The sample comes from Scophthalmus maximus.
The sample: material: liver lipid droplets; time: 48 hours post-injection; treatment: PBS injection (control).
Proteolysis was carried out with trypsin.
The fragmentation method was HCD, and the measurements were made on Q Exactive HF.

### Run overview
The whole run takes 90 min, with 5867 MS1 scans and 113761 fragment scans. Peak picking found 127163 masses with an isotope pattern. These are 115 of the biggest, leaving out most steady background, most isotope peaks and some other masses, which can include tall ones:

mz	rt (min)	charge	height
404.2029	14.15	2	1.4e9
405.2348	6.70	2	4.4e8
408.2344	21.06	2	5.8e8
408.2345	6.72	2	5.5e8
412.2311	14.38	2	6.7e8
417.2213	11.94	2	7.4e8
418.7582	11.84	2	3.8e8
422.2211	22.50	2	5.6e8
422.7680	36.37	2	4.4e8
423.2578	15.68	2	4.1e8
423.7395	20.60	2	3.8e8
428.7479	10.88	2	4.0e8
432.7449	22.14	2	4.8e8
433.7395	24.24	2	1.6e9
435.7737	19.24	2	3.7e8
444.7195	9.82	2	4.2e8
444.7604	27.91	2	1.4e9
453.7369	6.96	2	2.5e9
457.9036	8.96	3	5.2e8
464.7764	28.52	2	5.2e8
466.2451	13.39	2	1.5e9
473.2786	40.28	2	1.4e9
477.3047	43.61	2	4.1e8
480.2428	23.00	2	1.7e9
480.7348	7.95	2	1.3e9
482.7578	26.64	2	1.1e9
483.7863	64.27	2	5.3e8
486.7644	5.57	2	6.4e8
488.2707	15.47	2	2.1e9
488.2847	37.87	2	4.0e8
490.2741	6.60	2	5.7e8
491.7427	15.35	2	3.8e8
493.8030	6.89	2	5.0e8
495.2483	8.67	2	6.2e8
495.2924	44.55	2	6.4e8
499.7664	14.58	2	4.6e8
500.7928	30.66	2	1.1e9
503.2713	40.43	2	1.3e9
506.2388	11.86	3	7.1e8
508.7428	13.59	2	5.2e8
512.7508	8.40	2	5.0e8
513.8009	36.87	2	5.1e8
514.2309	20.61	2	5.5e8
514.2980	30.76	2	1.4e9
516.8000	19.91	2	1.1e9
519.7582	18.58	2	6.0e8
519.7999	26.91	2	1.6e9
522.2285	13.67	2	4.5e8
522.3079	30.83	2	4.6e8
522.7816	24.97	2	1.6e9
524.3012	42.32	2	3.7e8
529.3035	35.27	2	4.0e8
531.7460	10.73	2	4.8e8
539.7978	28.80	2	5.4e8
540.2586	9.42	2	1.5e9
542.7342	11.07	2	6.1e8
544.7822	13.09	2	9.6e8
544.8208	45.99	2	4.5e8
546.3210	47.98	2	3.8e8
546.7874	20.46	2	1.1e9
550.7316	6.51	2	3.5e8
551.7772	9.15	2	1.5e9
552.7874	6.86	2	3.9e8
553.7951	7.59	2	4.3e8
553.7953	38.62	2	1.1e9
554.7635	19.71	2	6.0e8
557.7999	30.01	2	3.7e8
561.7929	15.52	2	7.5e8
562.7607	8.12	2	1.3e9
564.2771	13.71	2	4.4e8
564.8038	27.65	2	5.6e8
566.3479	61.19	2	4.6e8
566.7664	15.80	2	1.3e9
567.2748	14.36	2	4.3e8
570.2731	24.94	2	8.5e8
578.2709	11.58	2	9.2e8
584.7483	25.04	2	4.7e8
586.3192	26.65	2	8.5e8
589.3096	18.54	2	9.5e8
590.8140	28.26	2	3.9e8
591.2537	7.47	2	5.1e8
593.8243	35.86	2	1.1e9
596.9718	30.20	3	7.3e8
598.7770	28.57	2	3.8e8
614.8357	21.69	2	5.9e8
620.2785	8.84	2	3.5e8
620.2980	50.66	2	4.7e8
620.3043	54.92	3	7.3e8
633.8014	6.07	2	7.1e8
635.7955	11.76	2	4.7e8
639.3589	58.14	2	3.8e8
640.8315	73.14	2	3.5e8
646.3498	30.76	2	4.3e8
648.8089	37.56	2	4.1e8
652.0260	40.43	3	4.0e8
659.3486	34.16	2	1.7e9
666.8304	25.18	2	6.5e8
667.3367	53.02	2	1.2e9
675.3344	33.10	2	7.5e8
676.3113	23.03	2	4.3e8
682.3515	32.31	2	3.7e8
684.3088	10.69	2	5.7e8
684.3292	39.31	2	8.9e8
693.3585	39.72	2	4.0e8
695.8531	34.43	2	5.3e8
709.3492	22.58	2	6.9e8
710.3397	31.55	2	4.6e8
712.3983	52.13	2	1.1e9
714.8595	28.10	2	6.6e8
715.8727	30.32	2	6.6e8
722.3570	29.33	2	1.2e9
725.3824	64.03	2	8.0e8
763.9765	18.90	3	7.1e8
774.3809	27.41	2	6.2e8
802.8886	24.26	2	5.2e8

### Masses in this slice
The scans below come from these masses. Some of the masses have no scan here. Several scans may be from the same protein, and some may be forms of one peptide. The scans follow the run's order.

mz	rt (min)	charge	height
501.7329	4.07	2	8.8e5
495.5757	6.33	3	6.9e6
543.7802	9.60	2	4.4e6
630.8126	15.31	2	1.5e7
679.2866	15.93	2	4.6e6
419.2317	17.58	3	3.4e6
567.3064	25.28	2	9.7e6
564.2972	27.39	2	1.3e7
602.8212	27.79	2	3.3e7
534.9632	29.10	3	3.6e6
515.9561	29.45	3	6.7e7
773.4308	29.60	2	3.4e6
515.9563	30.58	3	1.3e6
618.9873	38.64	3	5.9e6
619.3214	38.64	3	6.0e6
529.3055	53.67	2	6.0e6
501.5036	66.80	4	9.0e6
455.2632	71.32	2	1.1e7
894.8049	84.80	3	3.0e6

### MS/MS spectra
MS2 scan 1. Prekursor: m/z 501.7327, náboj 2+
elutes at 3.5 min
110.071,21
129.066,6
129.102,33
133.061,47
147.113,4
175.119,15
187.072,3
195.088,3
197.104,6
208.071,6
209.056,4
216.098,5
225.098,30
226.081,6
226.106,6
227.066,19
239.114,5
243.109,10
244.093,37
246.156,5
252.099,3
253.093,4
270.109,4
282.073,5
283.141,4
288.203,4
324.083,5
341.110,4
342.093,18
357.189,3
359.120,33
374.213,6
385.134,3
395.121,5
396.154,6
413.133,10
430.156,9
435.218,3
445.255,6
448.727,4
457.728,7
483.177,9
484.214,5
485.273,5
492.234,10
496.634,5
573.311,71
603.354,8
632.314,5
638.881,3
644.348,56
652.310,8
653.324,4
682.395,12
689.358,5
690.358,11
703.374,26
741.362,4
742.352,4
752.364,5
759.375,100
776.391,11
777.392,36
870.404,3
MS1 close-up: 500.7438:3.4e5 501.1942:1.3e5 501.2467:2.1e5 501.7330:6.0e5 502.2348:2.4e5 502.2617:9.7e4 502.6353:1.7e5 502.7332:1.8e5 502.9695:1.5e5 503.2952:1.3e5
Fragment ions: 175.119 (y1), 246.156 (y2), 374.213 (y3), 445.255 (y4), 573.311 (y6), 644.348 (y7), 759.375 (y8), 244.093 (b2), 359.120 (b3), 430.156 (b4), 357.189 (y3-NH3), 741.362 (y8-H2O), 742.352 (y8-NH3), 870.404 (y9-NH3), 435.218 (y9-H2O++), 226.081 (b2-H2O), 227.066 (b2-NH3), 341.110 (b3-H2O), 342.093 (b3-NH3), 413.133 (b4-NH3), 216.098 (a2), 129.066 (int(AG)), 187.072 (int(DA))
Top candidate: DQDAAGAQAR
Probability: 99%
Alternatives: nothing close

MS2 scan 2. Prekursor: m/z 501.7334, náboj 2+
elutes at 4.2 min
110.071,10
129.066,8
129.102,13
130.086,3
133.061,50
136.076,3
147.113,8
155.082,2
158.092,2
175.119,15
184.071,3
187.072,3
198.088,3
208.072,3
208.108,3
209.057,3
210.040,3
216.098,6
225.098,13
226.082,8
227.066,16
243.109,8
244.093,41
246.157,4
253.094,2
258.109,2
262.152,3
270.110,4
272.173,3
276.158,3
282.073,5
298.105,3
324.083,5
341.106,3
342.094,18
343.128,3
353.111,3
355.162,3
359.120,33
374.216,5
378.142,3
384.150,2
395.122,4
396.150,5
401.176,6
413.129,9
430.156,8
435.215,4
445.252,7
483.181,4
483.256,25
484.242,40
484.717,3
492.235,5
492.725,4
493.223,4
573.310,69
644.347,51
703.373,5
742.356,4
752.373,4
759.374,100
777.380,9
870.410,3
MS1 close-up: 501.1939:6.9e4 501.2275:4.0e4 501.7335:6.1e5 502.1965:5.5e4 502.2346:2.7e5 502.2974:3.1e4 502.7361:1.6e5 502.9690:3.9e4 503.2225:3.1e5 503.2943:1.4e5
The same precursor as scan 1. Shared peaks include scan 1's b4, y1, y2, y3, y4, y6, y7 and y8.
Fragment ions: 175.119 (y1), 246.157 (y2), 374.216 (y3), 445.252 (y4), 573.310 (y6), 644.347 (y7), 759.374 (y8), 244.093 (b2), 359.120 (b3), 430.156 (b4), 158.092 (y1-NH3), 870.410 (y9-NH3), 435.215 (y9-H2O++), 226.082 (b2-H2O), 227.066 (b2-NH3), 341.106 (b3-H2O), 342.094 (b3-NH3), 413.129 (b4-NH3), 483.181 (b5-H2O), 216.098 (a2), 492.725 (parent-H2O++), 493.223 (parent-NH3++), 129.066 (int(AG)), 187.072 (int(DA)), 258.109 (int(DAA))
Top candidate: DQDAAGAQAR
Probability: 99%
Alternatives: nothing close

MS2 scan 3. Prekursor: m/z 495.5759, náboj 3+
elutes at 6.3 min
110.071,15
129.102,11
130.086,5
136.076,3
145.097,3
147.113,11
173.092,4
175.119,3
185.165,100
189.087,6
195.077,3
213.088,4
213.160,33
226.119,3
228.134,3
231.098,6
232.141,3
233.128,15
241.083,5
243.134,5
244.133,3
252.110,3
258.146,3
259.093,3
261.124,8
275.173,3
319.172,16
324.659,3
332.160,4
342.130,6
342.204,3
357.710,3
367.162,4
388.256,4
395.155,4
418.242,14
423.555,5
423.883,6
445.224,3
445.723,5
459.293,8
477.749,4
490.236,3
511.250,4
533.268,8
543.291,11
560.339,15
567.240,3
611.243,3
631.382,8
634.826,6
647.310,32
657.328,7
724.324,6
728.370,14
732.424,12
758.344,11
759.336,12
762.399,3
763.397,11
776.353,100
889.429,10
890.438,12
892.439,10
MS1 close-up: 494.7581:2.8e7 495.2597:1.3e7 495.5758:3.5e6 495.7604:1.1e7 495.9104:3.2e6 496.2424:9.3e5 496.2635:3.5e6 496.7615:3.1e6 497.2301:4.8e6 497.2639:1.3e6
Fragment ions: 147.113 (y1), 511.250 (y4), 324.659 (y5++), 634.826 (y10++), 423.555 (y10+++), 611.243 (b5), 724.324 (b6), 129.102 (y1-H2O), 130.086 (y1-NH3), 244.133 (y2-NH3), 189.087 (a2), 110.071 (immonium H), 136.076 (immonium Y)
Top candidate: SEHEQLLHSYNK
Probability: 90%
Alternatives: nothing close
Looks chimeric with: VIENDVSGR/2 at m/z 494.76, with 175.119 (y1), 213.160 (b2), 232.141 (y2), 319.172 (y3), 342.204 (b3), 418.242 (y4), 533.268 (y5), 647.310 (y6), 776.353 (y7)

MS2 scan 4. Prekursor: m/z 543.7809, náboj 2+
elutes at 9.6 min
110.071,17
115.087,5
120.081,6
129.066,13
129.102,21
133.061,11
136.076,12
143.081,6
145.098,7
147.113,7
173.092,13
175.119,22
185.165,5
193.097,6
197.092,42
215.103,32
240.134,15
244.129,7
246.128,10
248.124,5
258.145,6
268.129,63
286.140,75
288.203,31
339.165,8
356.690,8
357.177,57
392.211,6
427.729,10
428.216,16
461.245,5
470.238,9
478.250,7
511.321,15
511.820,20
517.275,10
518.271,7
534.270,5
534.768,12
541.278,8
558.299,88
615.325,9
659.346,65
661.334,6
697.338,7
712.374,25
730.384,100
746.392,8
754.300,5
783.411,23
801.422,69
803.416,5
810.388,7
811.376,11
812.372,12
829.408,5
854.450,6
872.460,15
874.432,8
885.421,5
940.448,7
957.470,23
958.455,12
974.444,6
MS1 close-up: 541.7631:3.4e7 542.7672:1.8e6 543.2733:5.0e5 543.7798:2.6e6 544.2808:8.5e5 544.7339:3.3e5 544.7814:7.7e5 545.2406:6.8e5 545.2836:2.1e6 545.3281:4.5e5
Fragment ions: 175.119 (y1), 461.245 (y4), 558.299 (y5), 659.346 (y6), 730.384 (y7), 801.422 (y8), 872.460 (y9), 215.103 (b2), 286.140 (b3), 357.177 (b4), 428.216 (b5), 541.278 (y5-NH3), 712.374 (y7-H2O), 356.690 (y7-H2O++), 783.411 (y8-H2O), 392.211 (y8-H2O++), 854.450 (y9-H2O), 427.729 (y9-H2O++), 478.250 (y10-H2O++), 197.092 (b2-H2O), 268.129 (b3-H2O), 339.165 (b4-H2O), 258.145 (a3), 115.087 (int(AA-CO)), 143.081 (int(AA)), 145.098 (int(TA-CO)), 173.092 (int(TA)), 244.129 (int(TAA))
Top candidate: [Acetyl]-ATAAATPTGQR
Probability: 99%
Alternatives: nothing close

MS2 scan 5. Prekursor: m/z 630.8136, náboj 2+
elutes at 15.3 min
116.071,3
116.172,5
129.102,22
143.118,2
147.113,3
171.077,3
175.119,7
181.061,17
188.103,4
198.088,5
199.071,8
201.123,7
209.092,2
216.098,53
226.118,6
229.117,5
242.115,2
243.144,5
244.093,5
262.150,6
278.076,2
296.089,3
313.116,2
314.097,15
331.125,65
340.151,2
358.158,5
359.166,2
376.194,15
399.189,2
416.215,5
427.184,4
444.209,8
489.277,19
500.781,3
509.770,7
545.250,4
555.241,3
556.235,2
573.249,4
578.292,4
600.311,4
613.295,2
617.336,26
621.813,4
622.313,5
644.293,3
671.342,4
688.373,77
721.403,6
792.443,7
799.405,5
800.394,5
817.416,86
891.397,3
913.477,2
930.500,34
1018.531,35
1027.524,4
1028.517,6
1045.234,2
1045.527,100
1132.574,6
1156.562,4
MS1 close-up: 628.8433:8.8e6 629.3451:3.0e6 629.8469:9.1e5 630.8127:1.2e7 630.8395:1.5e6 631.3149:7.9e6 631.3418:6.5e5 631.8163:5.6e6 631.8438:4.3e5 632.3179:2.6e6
Fragment ions: 175.119 (y1), 262.150 (y2), 376.194 (y3), 489.277 (y4), 617.336 (y5), 688.373 (y6), 817.416 (y7), 930.500 (y8), 1045.527 (y9), 216.098 (b2), 331.125 (b3), 444.209 (b4), 573.249 (b5), 644.293 (b6), 359.166 (y3-NH3), 600.311 (y5-NH3), 671.342 (y6-NH3), 799.405 (y7-H2O), 800.394 (y7-NH3), 913.477 (y8-NH3), 1027.524 (y9-H2O), 1156.562 (y10-NH3), 578.292 (y10-H2O++), 198.088 (b2-H2O), 199.071 (b2-NH3), 313.116 (b3-H2O), 314.097 (b3-NH3), 427.184 (b4-NH3), 555.241 (b5-H2O), 188.103 (a2), 416.215 (a4), 621.813 (parent-H2O++), 201.123 (int(DL-CO)), 229.117 (int(DL)), 244.093 (int(QD)), 340.151 (int(DLE-H2O)), 358.158 (int(DLE)), 622.313 (parent-H2O++ isotope)
Top candidate: SQDLEAQLNSR
Probability: 99%
Alternatives: nothing close

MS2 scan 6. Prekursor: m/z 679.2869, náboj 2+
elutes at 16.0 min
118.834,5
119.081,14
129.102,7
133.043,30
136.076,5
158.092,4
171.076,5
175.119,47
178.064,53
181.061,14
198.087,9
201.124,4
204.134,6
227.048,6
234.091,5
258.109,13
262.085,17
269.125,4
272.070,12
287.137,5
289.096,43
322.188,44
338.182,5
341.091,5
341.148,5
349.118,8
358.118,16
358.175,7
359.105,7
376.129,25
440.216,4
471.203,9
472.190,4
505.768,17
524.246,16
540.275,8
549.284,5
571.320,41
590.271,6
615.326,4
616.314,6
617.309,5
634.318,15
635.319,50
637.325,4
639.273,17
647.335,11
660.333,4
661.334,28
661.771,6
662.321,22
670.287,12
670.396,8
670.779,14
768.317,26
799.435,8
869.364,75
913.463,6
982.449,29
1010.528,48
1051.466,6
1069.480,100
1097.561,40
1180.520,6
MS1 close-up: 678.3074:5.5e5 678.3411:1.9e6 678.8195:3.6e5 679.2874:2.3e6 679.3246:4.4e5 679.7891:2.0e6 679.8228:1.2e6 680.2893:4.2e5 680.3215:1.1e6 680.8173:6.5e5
Fragment ions: 175.119 (y1), 322.188 (y2), 524.246 (y4), 639.273 (y5), 768.317 (y6), 869.364 (y7), 982.449 (y8), 1069.480 (y9), 289.096 (b2), 376.129 (b3), 158.092 (y1-NH3), 1051.466 (y9-H2O), 1180.520 (y10-NH3), 272.070 (b2-NH3), 358.118 (b3-H2O), 359.105 (b3-NH3), 471.203 (b4-H2O), 472.190 (b4-NH3), 133.043 (a1), 670.287 (parent-H2O++), 670.779 (parent-NH3++), 201.124 (int(SL))
Top candidate: C[Carbamidomethyl]QSLTEDSDFR
Probability: 99%
Alternatives: nothing close
Looks chimeric with: TC[Carbamidomethyl]SPNEVPEGIR/2 at m/z 679.82, with 262.085 (b2), 349.118 (b3), 571.320 (y5), 799.435 (y7), 1010.528 (y9), 1097.561 (y10)

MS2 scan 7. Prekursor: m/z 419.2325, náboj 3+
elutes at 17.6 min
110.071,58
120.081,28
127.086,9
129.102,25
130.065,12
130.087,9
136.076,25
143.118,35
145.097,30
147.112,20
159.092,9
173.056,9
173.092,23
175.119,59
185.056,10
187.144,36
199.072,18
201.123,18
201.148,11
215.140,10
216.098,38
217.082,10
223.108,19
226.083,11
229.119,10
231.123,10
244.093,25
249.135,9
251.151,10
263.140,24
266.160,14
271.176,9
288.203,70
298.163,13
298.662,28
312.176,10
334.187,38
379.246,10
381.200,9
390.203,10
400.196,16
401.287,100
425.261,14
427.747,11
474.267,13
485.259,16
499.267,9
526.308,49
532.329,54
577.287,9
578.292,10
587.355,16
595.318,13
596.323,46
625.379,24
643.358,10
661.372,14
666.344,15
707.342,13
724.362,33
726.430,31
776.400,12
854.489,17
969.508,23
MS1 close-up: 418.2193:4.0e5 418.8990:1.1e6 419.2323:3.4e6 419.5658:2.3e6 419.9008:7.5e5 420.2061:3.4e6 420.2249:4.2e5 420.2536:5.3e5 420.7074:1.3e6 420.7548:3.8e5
Fragment ions: 175.119 (y1), 288.203 (y2), 401.287 (y3), 201.148 (y3++), 532.329 (y4), 661.372 (y5), 776.400 (y6), 266.160 (b2), 379.246 (b3), 595.318 (b5), 298.163 (b5++), 724.362 (b6), 271.176 (y2-NH3), 643.358 (y5-H2O), 249.135 (b2-NH3), 578.292 (b5-NH3), 707.342 (b6-NH3), 110.071 (immonium H)
Top candidate: KHLTDEMLLR
Probability: 99%
Alternatives: nothing close

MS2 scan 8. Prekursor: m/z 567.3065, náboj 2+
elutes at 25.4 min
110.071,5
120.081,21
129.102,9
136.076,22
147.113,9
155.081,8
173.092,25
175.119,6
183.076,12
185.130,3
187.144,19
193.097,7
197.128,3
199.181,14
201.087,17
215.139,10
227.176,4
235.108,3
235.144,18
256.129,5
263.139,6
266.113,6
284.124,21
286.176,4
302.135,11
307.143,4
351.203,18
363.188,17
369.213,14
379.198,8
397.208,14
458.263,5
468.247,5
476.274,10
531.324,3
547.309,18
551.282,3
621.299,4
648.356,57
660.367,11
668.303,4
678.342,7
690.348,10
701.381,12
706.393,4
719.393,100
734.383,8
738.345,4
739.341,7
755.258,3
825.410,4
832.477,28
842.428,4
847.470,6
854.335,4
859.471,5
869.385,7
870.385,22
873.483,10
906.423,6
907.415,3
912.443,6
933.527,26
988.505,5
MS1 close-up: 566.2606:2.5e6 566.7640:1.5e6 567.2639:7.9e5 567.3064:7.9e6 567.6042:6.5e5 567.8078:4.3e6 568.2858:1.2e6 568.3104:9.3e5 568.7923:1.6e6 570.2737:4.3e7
Fragment ions: 147.113 (y1), 363.188 (y3), 476.274 (y4), 547.309 (y5), 648.356 (y6), 719.393 (y7), 832.477 (y8), 933.527 (y9), 201.087 (b2), 302.135 (b3), 129.102 (y1-H2O), 458.263 (y4-H2O), 701.381 (y7-H2O), 183.076 (b2-H2O), 284.124 (b3-H2O), 397.208 (b4-H2O), 468.247 (b5-H2O), 173.092 (a2), 185.130 (int(LA)), 187.144 (int(TL-CO)), 197.128 (int(TL-H2O)), 215.139 (int(TL)), 286.176 (int(ATL))
Top candidate: EATLATALSEK
Probability: 99%
Alternatives: nothing close
Looks chimeric with: FDGGVEAIATR/2 at m/z 568.29, with 175.119 (y1), 531.324 (y5), 660.367 (y6), 873.483 (y9), 988.505 (y10)

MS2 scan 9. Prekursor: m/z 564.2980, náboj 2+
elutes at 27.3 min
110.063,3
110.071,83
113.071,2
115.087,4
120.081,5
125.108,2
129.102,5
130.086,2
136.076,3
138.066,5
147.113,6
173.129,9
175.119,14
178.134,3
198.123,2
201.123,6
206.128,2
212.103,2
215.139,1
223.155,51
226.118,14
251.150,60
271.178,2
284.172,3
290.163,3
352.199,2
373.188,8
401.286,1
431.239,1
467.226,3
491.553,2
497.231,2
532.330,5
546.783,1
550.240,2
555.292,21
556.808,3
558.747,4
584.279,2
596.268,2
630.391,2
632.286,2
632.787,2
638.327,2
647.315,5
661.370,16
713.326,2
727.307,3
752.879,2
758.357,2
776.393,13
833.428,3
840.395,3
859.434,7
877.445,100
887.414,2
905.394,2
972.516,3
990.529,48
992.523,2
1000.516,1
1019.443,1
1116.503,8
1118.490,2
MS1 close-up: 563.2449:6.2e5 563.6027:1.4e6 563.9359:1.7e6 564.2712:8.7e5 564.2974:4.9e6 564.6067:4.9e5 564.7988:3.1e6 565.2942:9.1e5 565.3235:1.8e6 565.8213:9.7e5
Relative to scan 7, this peptide measures about 128.09 Da lighter. The peaks in common include that scan's y1, y3, y4, y5 and y6. Moved by the same mass: scan 7's b3 to 251.150 (b2 here), b5 to 467.226 (b4 here), b6 to 596.268 (b5 here).
Fragment ions: 175.119 (y1), 401.286 (y3), 532.330 (y4), 661.370 (y5), 776.393 (y6), 877.445 (y7), 990.529 (y8), 251.150 (b2), 352.199 (b3), 467.226 (b4), 596.268 (b5), 727.307 (b6), 840.395 (b7), 271.178 (y2-NH3), 859.434 (y7-H2O), 972.516 (y8-H2O), 223.155 (a2), 555.292 (parent-H2O++), 215.139 (int(LT)), 110.071 (immonium H)
Top candidate: HLTDEMLLR
Probability: 99%
Alternatives: nothing close
Looks chimeric with: LSPQFPNEEDTFHK/3 at m/z 563.60, with 147.113 (y1), 201.123 (b2), 284.172 (y2), 431.239 (y3), 647.315 (y5), 905.394 (y7), 1019.443 (y8), 1116.503 (y9)

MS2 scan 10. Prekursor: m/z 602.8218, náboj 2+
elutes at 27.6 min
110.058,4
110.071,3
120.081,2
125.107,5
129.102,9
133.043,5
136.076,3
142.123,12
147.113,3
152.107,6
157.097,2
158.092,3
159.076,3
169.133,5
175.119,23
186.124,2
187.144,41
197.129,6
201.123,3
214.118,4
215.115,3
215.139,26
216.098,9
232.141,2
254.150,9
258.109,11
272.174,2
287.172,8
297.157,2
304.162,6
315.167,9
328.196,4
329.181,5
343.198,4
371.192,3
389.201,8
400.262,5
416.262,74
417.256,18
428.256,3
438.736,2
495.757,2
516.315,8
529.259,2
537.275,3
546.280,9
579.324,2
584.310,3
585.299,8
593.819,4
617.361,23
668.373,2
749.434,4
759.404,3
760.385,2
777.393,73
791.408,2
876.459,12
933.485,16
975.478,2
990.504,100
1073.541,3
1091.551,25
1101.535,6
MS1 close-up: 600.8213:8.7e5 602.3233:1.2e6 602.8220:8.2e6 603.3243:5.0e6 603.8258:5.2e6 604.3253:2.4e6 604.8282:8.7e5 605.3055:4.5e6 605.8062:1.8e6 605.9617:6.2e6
Fragment ions: 175.119 (y1), 304.162 (y2), 516.315 (y4), 617.361 (y5), 777.393 (y6), 389.201 (y6++), 876.459 (y7), 438.736 (y7++), 933.485 (y8), 990.504 (y9), 495.757 (y9++), 1091.551 (y10), 546.280 (y10++), 215.139 (b2), 329.181 (b4), 158.092 (y1-NH3), 1073.541 (y10-H2O), 537.275 (y10-H2O++), 197.129 (b2-H2O), 254.150 (b3-H2O), 187.144 (a2), 593.819 (parent-H2O++), 129.102 (int(GV-CO)), 157.097 (int(GV)), 159.076 (int(TG)), 201.123 (int(TV)), 214.118 (int(GGV)), 216.098 (int(TGG)), 315.167 (int(TGGV)), 133.043 (immonium C(cam))
Top candidate: LTGGVC[Carbamidomethyl]TVLER
Probability: 99%
Alternatives: nothing close

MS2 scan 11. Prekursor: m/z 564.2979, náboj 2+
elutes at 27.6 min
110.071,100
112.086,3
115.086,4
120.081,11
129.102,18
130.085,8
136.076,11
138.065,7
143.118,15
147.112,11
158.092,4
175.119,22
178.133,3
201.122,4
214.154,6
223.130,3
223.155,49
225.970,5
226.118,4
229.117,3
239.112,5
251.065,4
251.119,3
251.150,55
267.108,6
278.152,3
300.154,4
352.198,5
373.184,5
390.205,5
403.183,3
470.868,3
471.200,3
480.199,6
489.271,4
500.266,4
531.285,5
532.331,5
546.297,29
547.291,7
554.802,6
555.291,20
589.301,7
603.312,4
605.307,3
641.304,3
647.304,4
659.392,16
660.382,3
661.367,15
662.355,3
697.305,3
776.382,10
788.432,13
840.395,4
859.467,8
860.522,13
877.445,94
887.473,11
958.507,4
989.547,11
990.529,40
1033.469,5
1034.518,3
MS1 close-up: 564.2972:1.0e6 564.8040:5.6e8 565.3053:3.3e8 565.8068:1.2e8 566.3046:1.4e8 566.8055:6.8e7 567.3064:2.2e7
The same precursor as scan 9 and at about the same time. Recurring here: that scan's b2, b3, b7, y1, y4, y5, y7 and y8.
Fragment ions: 175.119 (y1), 532.331 (y4), 661.367 (y5), 877.445 (y7), 990.529 (y8), 251.150 (b2), 352.198 (b3), 840.395 (b7), 158.092 (y1-NH3), 223.155 (a2), 555.291 (parent-H2O++), 110.071 (immonium H), 112.086 (immonium R-NH3)
Top candidate: HLTDEMLLR
Probability: 99%
Alternatives: nothing close

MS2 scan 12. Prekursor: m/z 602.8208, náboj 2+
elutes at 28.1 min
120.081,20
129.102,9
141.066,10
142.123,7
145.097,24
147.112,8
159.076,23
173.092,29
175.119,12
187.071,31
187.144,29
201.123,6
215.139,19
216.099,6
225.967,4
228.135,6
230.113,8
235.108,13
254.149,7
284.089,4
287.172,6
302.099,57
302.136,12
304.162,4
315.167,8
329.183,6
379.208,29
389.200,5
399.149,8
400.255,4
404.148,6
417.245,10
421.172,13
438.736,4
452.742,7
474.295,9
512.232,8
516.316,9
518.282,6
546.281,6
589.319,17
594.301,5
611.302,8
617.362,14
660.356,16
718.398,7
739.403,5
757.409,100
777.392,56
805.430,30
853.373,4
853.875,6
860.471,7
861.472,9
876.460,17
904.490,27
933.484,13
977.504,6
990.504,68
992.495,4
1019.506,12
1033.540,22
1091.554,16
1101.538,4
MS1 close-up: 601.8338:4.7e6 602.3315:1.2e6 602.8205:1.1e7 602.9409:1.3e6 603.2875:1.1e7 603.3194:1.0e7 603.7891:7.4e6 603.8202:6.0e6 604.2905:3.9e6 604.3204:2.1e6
The same precursor as scan 10 and at about the same time. Shared peaks include that scan's y6, y6++, y7, y7++, y8, y9, y10 and y10++.
Fragment ions: 175.119 (y1), 304.162 (y2), 417.245 (y3), 516.316 (y4), 617.362 (y5), 777.392 (y6), 389.200 (y6++), 876.460 (y7), 438.736 (y7++), 933.484 (y8), 990.504 (y9), 1091.554 (y10), 546.281 (y10++), 215.139 (b2), 329.183 (b4), 254.149 (b3-H2O), 187.144 (a2), 216.099 (int(TGG)), 315.167 (int(TGGV))
Top candidate: LTGGVC[Carbamidomethyl]TVLER
Probability: 99%
Alternatives: nothing close

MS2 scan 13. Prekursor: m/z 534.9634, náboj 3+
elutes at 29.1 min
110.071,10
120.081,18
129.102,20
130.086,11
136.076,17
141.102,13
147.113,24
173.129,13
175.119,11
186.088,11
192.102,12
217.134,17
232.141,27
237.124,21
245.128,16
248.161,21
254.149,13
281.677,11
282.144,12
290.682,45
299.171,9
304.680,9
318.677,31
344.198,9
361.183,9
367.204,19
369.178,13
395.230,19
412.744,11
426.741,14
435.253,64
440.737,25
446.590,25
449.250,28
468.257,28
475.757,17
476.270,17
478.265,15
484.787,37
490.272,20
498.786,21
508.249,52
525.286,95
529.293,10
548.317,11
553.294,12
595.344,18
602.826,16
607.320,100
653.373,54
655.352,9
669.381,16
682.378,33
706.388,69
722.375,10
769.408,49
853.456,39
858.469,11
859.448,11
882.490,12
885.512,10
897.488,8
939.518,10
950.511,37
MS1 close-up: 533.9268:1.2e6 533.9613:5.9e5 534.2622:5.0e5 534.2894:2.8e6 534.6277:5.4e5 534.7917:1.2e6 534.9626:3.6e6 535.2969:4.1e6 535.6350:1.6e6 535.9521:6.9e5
Fragment ions: 175.119 (y1), 232.141 (y2), 361.183 (y3), 508.249 (y4), 607.320 (y5), 706.388 (y6), 853.456 (y7), 950.511 (y8), 475.757 (y8++), 653.373 (b5), 897.488 (b7), 449.250 (b7++), 498.786 (b8++), 548.317 (b9++), 318.677 (b5-NH3++), 367.204 (b6-NH3++), 440.737 (b7-NH3++), 490.272 (b8-NH3++), 529.293 (parent-NH3+++), 217.134 (int(PF-CO)), 245.128 (int(PF)), 344.198 (int(PFV)), 120.081 (immonium F)
Top candidate: [Carbamidomethyl]-RVPDKPFVVFEGR
Probability: 60%
Alternatives: RVPDK[Carbamidomethyl]PFVVFEGR, 15%
The fragments leave the site open.

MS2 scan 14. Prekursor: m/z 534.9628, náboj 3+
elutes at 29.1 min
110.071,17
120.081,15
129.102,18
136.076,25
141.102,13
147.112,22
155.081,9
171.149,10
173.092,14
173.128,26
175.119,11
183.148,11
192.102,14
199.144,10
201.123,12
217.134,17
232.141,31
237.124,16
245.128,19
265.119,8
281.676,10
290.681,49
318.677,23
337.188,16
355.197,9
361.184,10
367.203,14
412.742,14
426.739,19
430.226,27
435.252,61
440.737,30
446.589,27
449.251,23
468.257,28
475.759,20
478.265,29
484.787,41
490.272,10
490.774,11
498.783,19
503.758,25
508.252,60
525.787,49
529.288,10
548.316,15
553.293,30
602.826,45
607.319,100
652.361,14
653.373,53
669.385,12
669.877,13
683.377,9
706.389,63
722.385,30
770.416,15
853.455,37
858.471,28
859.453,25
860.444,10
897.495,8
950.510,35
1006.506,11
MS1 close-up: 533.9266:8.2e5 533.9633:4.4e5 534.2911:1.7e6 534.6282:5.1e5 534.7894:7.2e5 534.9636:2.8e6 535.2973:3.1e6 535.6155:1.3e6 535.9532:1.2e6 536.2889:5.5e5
Fragment ions: 175.119 (y1), 232.141 (y2), 361.184 (y3), 508.252 (y4), 607.319 (y5), 706.389 (y6), 853.455 (y7), 950.510 (y8), 475.759 (y8++), 468.257 (b4), 653.373 (b5), 897.495 (b7), 449.251 (b7++), 498.783 (b8++), 548.316 (b9++), 120.081 (b2-NH3++), 318.677 (b5-NH3++), 367.203 (b6-NH3++), 440.737 (b7-NH3++), 490.272 (b8-NH3++), 529.288 (parent-NH3+++), 171.149 (int(VV-CO)), 199.144 (int(VV)), 217.134 (int(PF-CO)), 245.128 (int(PF)), 490.774 (b8-NH3++ isotope)
Top candidate: RVPDK[Carbamidomethyl]PFVVFEGR
Probability: 65%
Alternatives: [Carbamidomethyl]-RVPDKPFVVFEGR, 10%
The fragments leave the site open.

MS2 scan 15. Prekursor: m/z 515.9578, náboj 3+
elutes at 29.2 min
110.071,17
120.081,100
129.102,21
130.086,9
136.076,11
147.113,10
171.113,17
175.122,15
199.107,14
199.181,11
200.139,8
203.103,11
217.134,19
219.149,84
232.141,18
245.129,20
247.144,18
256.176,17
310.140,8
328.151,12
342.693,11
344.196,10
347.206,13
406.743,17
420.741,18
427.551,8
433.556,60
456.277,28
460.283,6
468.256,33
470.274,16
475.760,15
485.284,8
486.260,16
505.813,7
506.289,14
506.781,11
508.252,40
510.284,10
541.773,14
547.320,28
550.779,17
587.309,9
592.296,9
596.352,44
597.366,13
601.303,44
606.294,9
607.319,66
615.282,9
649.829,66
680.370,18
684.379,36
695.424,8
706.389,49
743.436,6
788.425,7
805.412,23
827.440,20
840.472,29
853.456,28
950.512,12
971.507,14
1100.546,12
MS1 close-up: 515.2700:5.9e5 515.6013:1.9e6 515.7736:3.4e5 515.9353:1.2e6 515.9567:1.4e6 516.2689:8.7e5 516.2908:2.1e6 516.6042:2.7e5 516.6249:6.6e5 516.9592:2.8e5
Fragment ions: 175.122 (y1), 232.141 (y2), 508.252 (y4), 607.319 (y5), 706.389 (y6), 853.456 (y7), 950.512 (y8), 475.760 (y8++), 256.176 (b2), 468.256 (b4), 596.352 (b5), 347.206 (b6++), 840.472 (b7), 420.741 (b7++), 470.274 (b8++), 120.081 (b2-NH3++), 510.284 (parent-NH3+++), 344.196 (int(PFV))
Top candidate: RVPDKPFVVFEGR
Probability: 99%
Alternatives: nothing close

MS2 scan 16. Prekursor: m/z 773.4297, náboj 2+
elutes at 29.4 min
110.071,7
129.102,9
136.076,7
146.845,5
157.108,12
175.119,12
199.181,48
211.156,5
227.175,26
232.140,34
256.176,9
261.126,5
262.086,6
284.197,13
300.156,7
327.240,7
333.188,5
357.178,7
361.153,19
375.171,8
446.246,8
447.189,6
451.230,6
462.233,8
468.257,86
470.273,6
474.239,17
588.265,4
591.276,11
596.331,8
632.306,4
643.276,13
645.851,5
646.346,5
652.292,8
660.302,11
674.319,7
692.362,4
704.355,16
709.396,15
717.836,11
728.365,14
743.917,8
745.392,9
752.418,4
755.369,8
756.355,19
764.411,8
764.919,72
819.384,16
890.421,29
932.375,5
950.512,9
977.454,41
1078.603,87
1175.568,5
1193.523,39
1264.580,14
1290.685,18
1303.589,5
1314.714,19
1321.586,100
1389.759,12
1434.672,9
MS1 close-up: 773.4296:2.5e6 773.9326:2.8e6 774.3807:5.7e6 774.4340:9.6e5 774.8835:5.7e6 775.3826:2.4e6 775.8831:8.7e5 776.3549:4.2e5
Same neutral mass as scan 15, at another charge and at about the same time. Shared peaks include that scan's b2, b4, b8++, y1, y2 and y8.
Fragment ions: 175.119 (y1), 232.140 (y2), 950.512 (y8), 1078.603 (y9), 1290.685 (y11), 645.851 (y11++), 1389.759 (y12), 256.176 (b2), 468.257 (b4), 470.273 (b8++), 1314.714 (b11), 157.108 (y1-H2O), 451.230 (b4-NH3), 764.919 (parent-NH3++)
Top candidate: RVPDKPFVVFEGR
Probability: 99%
Alternatives: nothing close
Looks chimeric with: ILGADTSADLEETGR/2 at m/z 774.38, with 227.175 (b2), 284.197 (b3), 333.188 (y3), 462.233 (y4), 591.276 (y5), 704.355 (y6), 819.384 (y7), 890.421 (y8), 977.454 (y9), 1193.523 (y11), 1321.586 (y13), 1434.672 (y14)

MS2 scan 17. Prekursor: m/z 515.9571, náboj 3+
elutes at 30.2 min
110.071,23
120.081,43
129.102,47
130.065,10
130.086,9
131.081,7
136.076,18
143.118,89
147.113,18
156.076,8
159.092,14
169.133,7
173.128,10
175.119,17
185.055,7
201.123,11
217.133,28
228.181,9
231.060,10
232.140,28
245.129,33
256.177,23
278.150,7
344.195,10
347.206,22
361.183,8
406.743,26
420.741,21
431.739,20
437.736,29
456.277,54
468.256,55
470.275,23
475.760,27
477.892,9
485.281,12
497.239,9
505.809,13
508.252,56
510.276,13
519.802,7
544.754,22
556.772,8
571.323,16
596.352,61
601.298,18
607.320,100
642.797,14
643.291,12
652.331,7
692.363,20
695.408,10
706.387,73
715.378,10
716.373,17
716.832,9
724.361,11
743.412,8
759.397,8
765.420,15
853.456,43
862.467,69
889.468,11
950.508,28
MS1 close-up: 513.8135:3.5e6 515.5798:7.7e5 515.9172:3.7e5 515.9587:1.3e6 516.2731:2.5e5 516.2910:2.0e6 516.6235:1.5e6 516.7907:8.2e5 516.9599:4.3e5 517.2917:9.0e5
Same precursor as scan 15. Shared peaks include scan 15's y1, y2, y4, y5, y6, y7, y8 and y8++.
Fragment ions: 175.119 (y1), 232.140 (y2), 361.183 (y3), 508.252 (y4), 607.320 (y5), 706.387 (y6), 853.456 (y7), 950.508 (y8), 475.760 (y8++), 256.177 (b2), 468.256 (b4), 596.352 (b5), 347.206 (b6++), 420.741 (b7++), 470.275 (b8++), 120.081 (b2-NH3++), 228.181 (a2), 510.276 (parent-NH3+++), 217.133 (int(PF-CO)), 245.129 (int(PF)), 344.195 (int(PFV))
Top candidate: RVPDKPFVVFEGR
Probability: 99%
Alternatives: nothing close

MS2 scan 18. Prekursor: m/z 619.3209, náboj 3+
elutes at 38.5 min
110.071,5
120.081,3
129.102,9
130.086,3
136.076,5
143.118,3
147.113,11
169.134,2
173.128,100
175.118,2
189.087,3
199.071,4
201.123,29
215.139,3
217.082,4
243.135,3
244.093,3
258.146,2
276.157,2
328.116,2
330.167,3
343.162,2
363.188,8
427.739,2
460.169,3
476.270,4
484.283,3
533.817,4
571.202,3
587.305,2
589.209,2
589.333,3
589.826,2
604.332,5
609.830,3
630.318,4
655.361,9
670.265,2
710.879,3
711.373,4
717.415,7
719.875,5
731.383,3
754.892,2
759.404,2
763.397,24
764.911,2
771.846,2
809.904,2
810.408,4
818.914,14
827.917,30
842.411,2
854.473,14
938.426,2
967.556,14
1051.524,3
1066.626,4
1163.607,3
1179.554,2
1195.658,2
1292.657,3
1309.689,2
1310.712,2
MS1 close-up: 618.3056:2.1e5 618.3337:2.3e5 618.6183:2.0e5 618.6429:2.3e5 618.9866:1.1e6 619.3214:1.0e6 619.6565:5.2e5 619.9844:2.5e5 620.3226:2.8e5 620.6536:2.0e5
Fragment ions: 147.113 (y1), 276.157 (y2), 363.188 (y3), 476.270 (y4), 604.332 (y5), 717.415 (y6), 854.473 (y7), 427.739 (y7++), 967.556 (y8), 484.283 (y8++), 1066.626 (y9), 533.817 (y9++), 1195.658 (y10), 655.361 (y11++), 719.875 (y12++), 763.397 (y13++), 827.917 (y14++), 201.123 (b2), 330.167 (b3), 129.102 (y1-H2O), 130.086 (y1-NH3), 258.146 (y2-H2O), 587.305 (y5-NH3), 589.333 (y10-H2O++), 589.826 (y10-NH3++), 710.879 (y12-H2O++), 711.373 (y12-NH3++), 818.914 (y14-H2O++), 173.128 (a2), 189.087 (int(ES-CO)), 199.071 (int(ES-H2O)), 215.139 (int(LE-CO)), 217.082 (int(ES)), 243.135 (int(LE)), 244.093 (int(EN)), 343.162 (int(NEV)), 460.169 (int(ESEN)), 110.071 (immonium H)
Top candidate: SLESENEVLHLQISEK picked at isotope +1
Probability: 99%
Alternatives: nothing close

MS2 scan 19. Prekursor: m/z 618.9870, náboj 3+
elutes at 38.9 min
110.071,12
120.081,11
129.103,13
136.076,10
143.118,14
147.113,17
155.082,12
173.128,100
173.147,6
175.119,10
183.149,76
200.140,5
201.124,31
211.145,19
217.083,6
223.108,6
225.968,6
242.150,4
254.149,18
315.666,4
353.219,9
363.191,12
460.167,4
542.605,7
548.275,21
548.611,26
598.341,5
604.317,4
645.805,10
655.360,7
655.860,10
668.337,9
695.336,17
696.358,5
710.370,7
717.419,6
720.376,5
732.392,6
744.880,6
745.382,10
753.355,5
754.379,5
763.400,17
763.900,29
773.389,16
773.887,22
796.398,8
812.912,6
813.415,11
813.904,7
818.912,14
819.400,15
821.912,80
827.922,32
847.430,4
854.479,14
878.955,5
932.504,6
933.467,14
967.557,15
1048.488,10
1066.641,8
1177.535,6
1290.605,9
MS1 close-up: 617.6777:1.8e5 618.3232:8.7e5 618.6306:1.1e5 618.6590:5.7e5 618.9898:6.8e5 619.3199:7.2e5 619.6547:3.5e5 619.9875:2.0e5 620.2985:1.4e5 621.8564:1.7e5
Fragment ions: 147.113 (y1), 363.191 (y3), 717.419 (y6), 854.479 (y7), 967.557 (y8), 1066.641 (y9), 598.341 (y10++), 655.360 (y11++), 763.400 (y13++), 827.922 (y14++), 201.124 (b2), 129.103 (y1-H2O), 754.379 (y13-H2O++), 818.912 (y14-H2O++), 819.400 (y14-NH3++), 173.128 (a2), 460.167 (int(ESEN)), 110.071 (immonium H), 655.860 (y11++ isotope), 763.900 (y13++ isotope)
Top candidate: SLESENEVLHLQISEK
Probability: 99%
Alternatives: nothing close

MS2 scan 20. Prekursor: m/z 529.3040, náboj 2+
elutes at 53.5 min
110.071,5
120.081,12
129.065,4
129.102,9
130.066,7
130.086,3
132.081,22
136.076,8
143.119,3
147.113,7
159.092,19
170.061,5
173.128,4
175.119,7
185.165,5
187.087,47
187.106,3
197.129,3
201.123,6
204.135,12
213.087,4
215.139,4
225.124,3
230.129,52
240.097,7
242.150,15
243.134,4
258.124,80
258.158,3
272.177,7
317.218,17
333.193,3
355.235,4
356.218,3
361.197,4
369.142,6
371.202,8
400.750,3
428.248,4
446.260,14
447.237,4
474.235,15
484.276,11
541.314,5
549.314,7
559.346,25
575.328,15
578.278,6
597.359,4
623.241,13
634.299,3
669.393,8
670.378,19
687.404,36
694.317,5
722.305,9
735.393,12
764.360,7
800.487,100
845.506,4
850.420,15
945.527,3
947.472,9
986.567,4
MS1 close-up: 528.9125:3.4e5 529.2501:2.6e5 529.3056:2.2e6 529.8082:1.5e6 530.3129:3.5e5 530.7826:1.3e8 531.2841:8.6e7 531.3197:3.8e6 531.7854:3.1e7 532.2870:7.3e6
Fragment ions: 147.113 (y1), 204.135 (y2), 317.218 (y3), 446.260 (y4), 559.346 (y5), 687.404 (y6), 800.487 (y7), 400.750 (y7++), 986.567 (y8), 258.124 (b2), 129.102 (y1-H2O), 130.086 (y1-NH3), 187.106 (y2-NH3), 428.248 (y4-H2O), 669.393 (y6-H2O), 670.378 (y6-NH3), 230.129 (a2), 215.139 (int(IE-CO)), 225.124 (int(IE-H2O)), 242.150 (int(LQ)), 243.134 (int(IE)), 355.235 (int(LQI)), 356.218 (int(IEL)), 484.276 (int(LQIE)), 541.314 (int(WLQI)), 159.092 (immonium W)
Top candidate: AWLQIELGK
Probability: 99%
Alternatives: nothing close

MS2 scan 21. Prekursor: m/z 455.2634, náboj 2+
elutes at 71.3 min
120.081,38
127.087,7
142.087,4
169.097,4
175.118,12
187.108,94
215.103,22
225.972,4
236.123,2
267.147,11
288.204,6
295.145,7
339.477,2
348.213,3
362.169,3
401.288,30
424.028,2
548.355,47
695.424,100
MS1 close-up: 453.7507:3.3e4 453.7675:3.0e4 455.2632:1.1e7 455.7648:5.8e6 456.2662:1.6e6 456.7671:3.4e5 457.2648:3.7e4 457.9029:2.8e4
Fragment ions: 175.118 (y1), 288.204 (y2), 401.288 (y3), 548.355 (y4), 695.424 (y5), 348.213 (y5++), 215.103 (b2), 362.169 (b3), 187.108 (a2), 267.147 (int(FF-CO)), 295.145 (int(FF)), 120.081 (immonium F)
Top candidate: DVFFLLR
Probability: 99%
Alternatives: nothing close

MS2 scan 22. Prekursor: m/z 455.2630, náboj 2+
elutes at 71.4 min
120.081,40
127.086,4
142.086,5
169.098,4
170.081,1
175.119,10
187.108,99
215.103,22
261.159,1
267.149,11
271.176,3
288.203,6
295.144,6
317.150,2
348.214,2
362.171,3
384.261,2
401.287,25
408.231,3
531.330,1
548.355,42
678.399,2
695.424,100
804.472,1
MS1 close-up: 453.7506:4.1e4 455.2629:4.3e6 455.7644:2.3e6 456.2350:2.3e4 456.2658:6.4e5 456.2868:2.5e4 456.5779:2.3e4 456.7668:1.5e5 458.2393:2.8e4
Same precursor as scan 21 and at about the same time. The peaks in common include that scan's b2, b3, y1, y2, y3, y4, y5 and y5++.
Fragment ions: 175.119 (y1), 288.203 (y2), 401.287 (y3), 548.355 (y4), 695.424 (y5), 348.214 (y5++), 215.103 (b2), 362.171 (b3), 271.176 (y2-NH3), 384.261 (y3-NH3), 531.330 (y4-NH3), 678.399 (y5-NH3), 187.108 (a2), 261.159 (int(FL)), 267.149 (int(FF-CO)), 295.144 (int(FF)), 408.231 (int(FFL)), 120.081 (immonium F)
Top candidate: DVFFLLR
Probability: 99%
Alternatives: nothing close

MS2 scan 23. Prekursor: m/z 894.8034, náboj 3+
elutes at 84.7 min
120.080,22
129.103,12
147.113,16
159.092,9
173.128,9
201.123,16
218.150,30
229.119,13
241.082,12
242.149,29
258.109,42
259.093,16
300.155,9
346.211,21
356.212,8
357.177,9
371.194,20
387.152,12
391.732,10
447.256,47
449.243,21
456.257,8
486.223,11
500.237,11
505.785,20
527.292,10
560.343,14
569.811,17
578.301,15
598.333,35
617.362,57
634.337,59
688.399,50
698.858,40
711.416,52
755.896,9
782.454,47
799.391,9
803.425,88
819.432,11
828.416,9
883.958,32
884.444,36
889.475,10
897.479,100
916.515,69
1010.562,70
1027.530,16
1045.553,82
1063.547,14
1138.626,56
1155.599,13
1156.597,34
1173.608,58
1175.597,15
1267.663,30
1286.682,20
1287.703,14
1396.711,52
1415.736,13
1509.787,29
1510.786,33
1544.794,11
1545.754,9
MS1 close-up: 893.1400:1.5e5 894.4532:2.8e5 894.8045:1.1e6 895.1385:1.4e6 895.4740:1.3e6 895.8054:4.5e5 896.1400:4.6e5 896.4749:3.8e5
Fragment ions: 147.113 (y1), 218.150 (y2), 346.211 (y3), 447.256 (y4), 560.343 (y5), 617.362 (y6), 688.399 (y7), 803.425 (y8), 916.515 (y9), 1045.553 (y10), 1173.608 (y11), 1286.682 (y12), 1415.736 (y13), 1544.794 (y14), 456.257 (b4), 527.292 (b5), 598.333 (b6), 711.416 (b7), 356.212 (b7++), 782.454 (b8), 391.732 (b8++), 897.479 (b9), 449.243 (b9++), 1010.562 (b10), 505.785 (b10++), 1138.626 (b11), 569.811 (b11++), 1267.663 (b12), 634.337 (b12++), 1396.711 (b13), 698.858 (b13++), 1509.787 (b14), 819.432 (b15++), 883.958 (b16++), 129.103 (y1-H2O), 201.123 (y2-NH3), 1027.530 (y10-H2O), 1155.599 (y11-H2O), 1156.597 (y11-NH3), 578.301 (y11-H2O++), 828.416 (y15-NH3++), 229.119 (int(DL)), 241.082 (int(EE-H2O)), 242.149 (int(LQ)), 258.109 (int(QE)), 259.093 (int(EE)), 300.155 (int(GLE)), 357.177 (int(DLQ)), 371.194 (int(LQE)), 387.152 (int(QEE)), 486.223 (int(DLQE)), 500.237 (int(LQEE)), 1510.786 (b14 isotope)
Top candidate: RGLEAALADLQEELQELDAGLTQAK
Probability: 99%
Alternatives: nothing close

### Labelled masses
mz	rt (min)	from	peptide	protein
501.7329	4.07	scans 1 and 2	DQDAAGAQAR	long-chain-fatty-acid--CoA ligase (A0A6A4SUB2)
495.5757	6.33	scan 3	SEHEQLLHSYNK	long-chain-fatty-acid--CoA ligase (A0A6A4SUB2)
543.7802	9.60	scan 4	[Acetyl]-ATAAATPTGQR	long-chain-fatty-acid--CoA ligase (A0A6A4SUB2)
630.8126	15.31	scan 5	SQDLEAQLNSR	long-chain-fatty-acid--CoA ligase (A0A6A4SUB2)
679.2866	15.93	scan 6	C[Carbamidomethyl]QSLTEDSDFR	long-chain-fatty-acid--CoA ligase (A0A6A4SUB2)
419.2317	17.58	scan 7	KHLTDEMLLR	long-chain-fatty-acid--CoA ligase (A0A6A4SUB2)
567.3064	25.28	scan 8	EATLATALSEK	long-chain-fatty-acid--CoA ligase (A0A6A4SUB2)
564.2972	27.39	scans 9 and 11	HLTDEMLLR	long-chain-fatty-acid--CoA ligase (A0A6A4SUB2)
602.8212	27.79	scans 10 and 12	LTGGVC[Carbamidomethyl]TVLER	long-chain-fatty-acid--CoA ligase (A0A6A4SUB2)
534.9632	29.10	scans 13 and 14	RVPDK[Carbamidomethyl]PFVVFEGR (uncertain)	long-chain-fatty-acid--CoA ligase (A0A6A4SUB2), if the peptide is right
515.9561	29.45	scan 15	RVPDKPFVVFEGR	long-chain-fatty-acid--CoA ligase (A0A6A4SUB2)
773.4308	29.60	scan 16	RVPDKPFVVFEGR	long-chain-fatty-acid--CoA ligase (A0A6A4SUB2)
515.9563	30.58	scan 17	RVPDKPFVVFEGR	long-chain-fatty-acid--CoA ligase (A0A6A4SUB2)
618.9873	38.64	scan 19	SLESENEVLHLQISEK	long-chain-fatty-acid--CoA ligase (A0A6A4SUB2)
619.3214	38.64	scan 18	SLESENEVLHLQISEK picked at isotope +1	long-chain-fatty-acid--CoA ligase (A0A6A4SUB2)
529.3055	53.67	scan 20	AWLQIELGK	long-chain-fatty-acid--CoA ligase (A0A6A4SUB2)
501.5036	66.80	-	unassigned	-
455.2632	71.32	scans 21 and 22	DVFFLLR	long-chain-fatty-acid--CoA ligase (A0A6A4SUB2)
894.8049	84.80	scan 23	RGLEAALADLQEELQELDAGLTQAK	long-chain-fatty-acid--CoA ligase (A0A6A4SUB2)

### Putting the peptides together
- Scans 1, 2, 3, 4, 5, 6, 7, 8, 9, 10, 11, 12, 15, 16, 17, 18, 19, 20, 21, 22 and 23: 14 peptides of long-chain-fatty-acid--CoA ligase (F2P81_009300, A0A6A4SUB2). These scans cover residues 2-12, 51-66, 100-108, 111-122, 124-190, 197-207, 264-270, 283-293 and 300-312 of its 855 residues. Scans 13 and 14 may belong here too.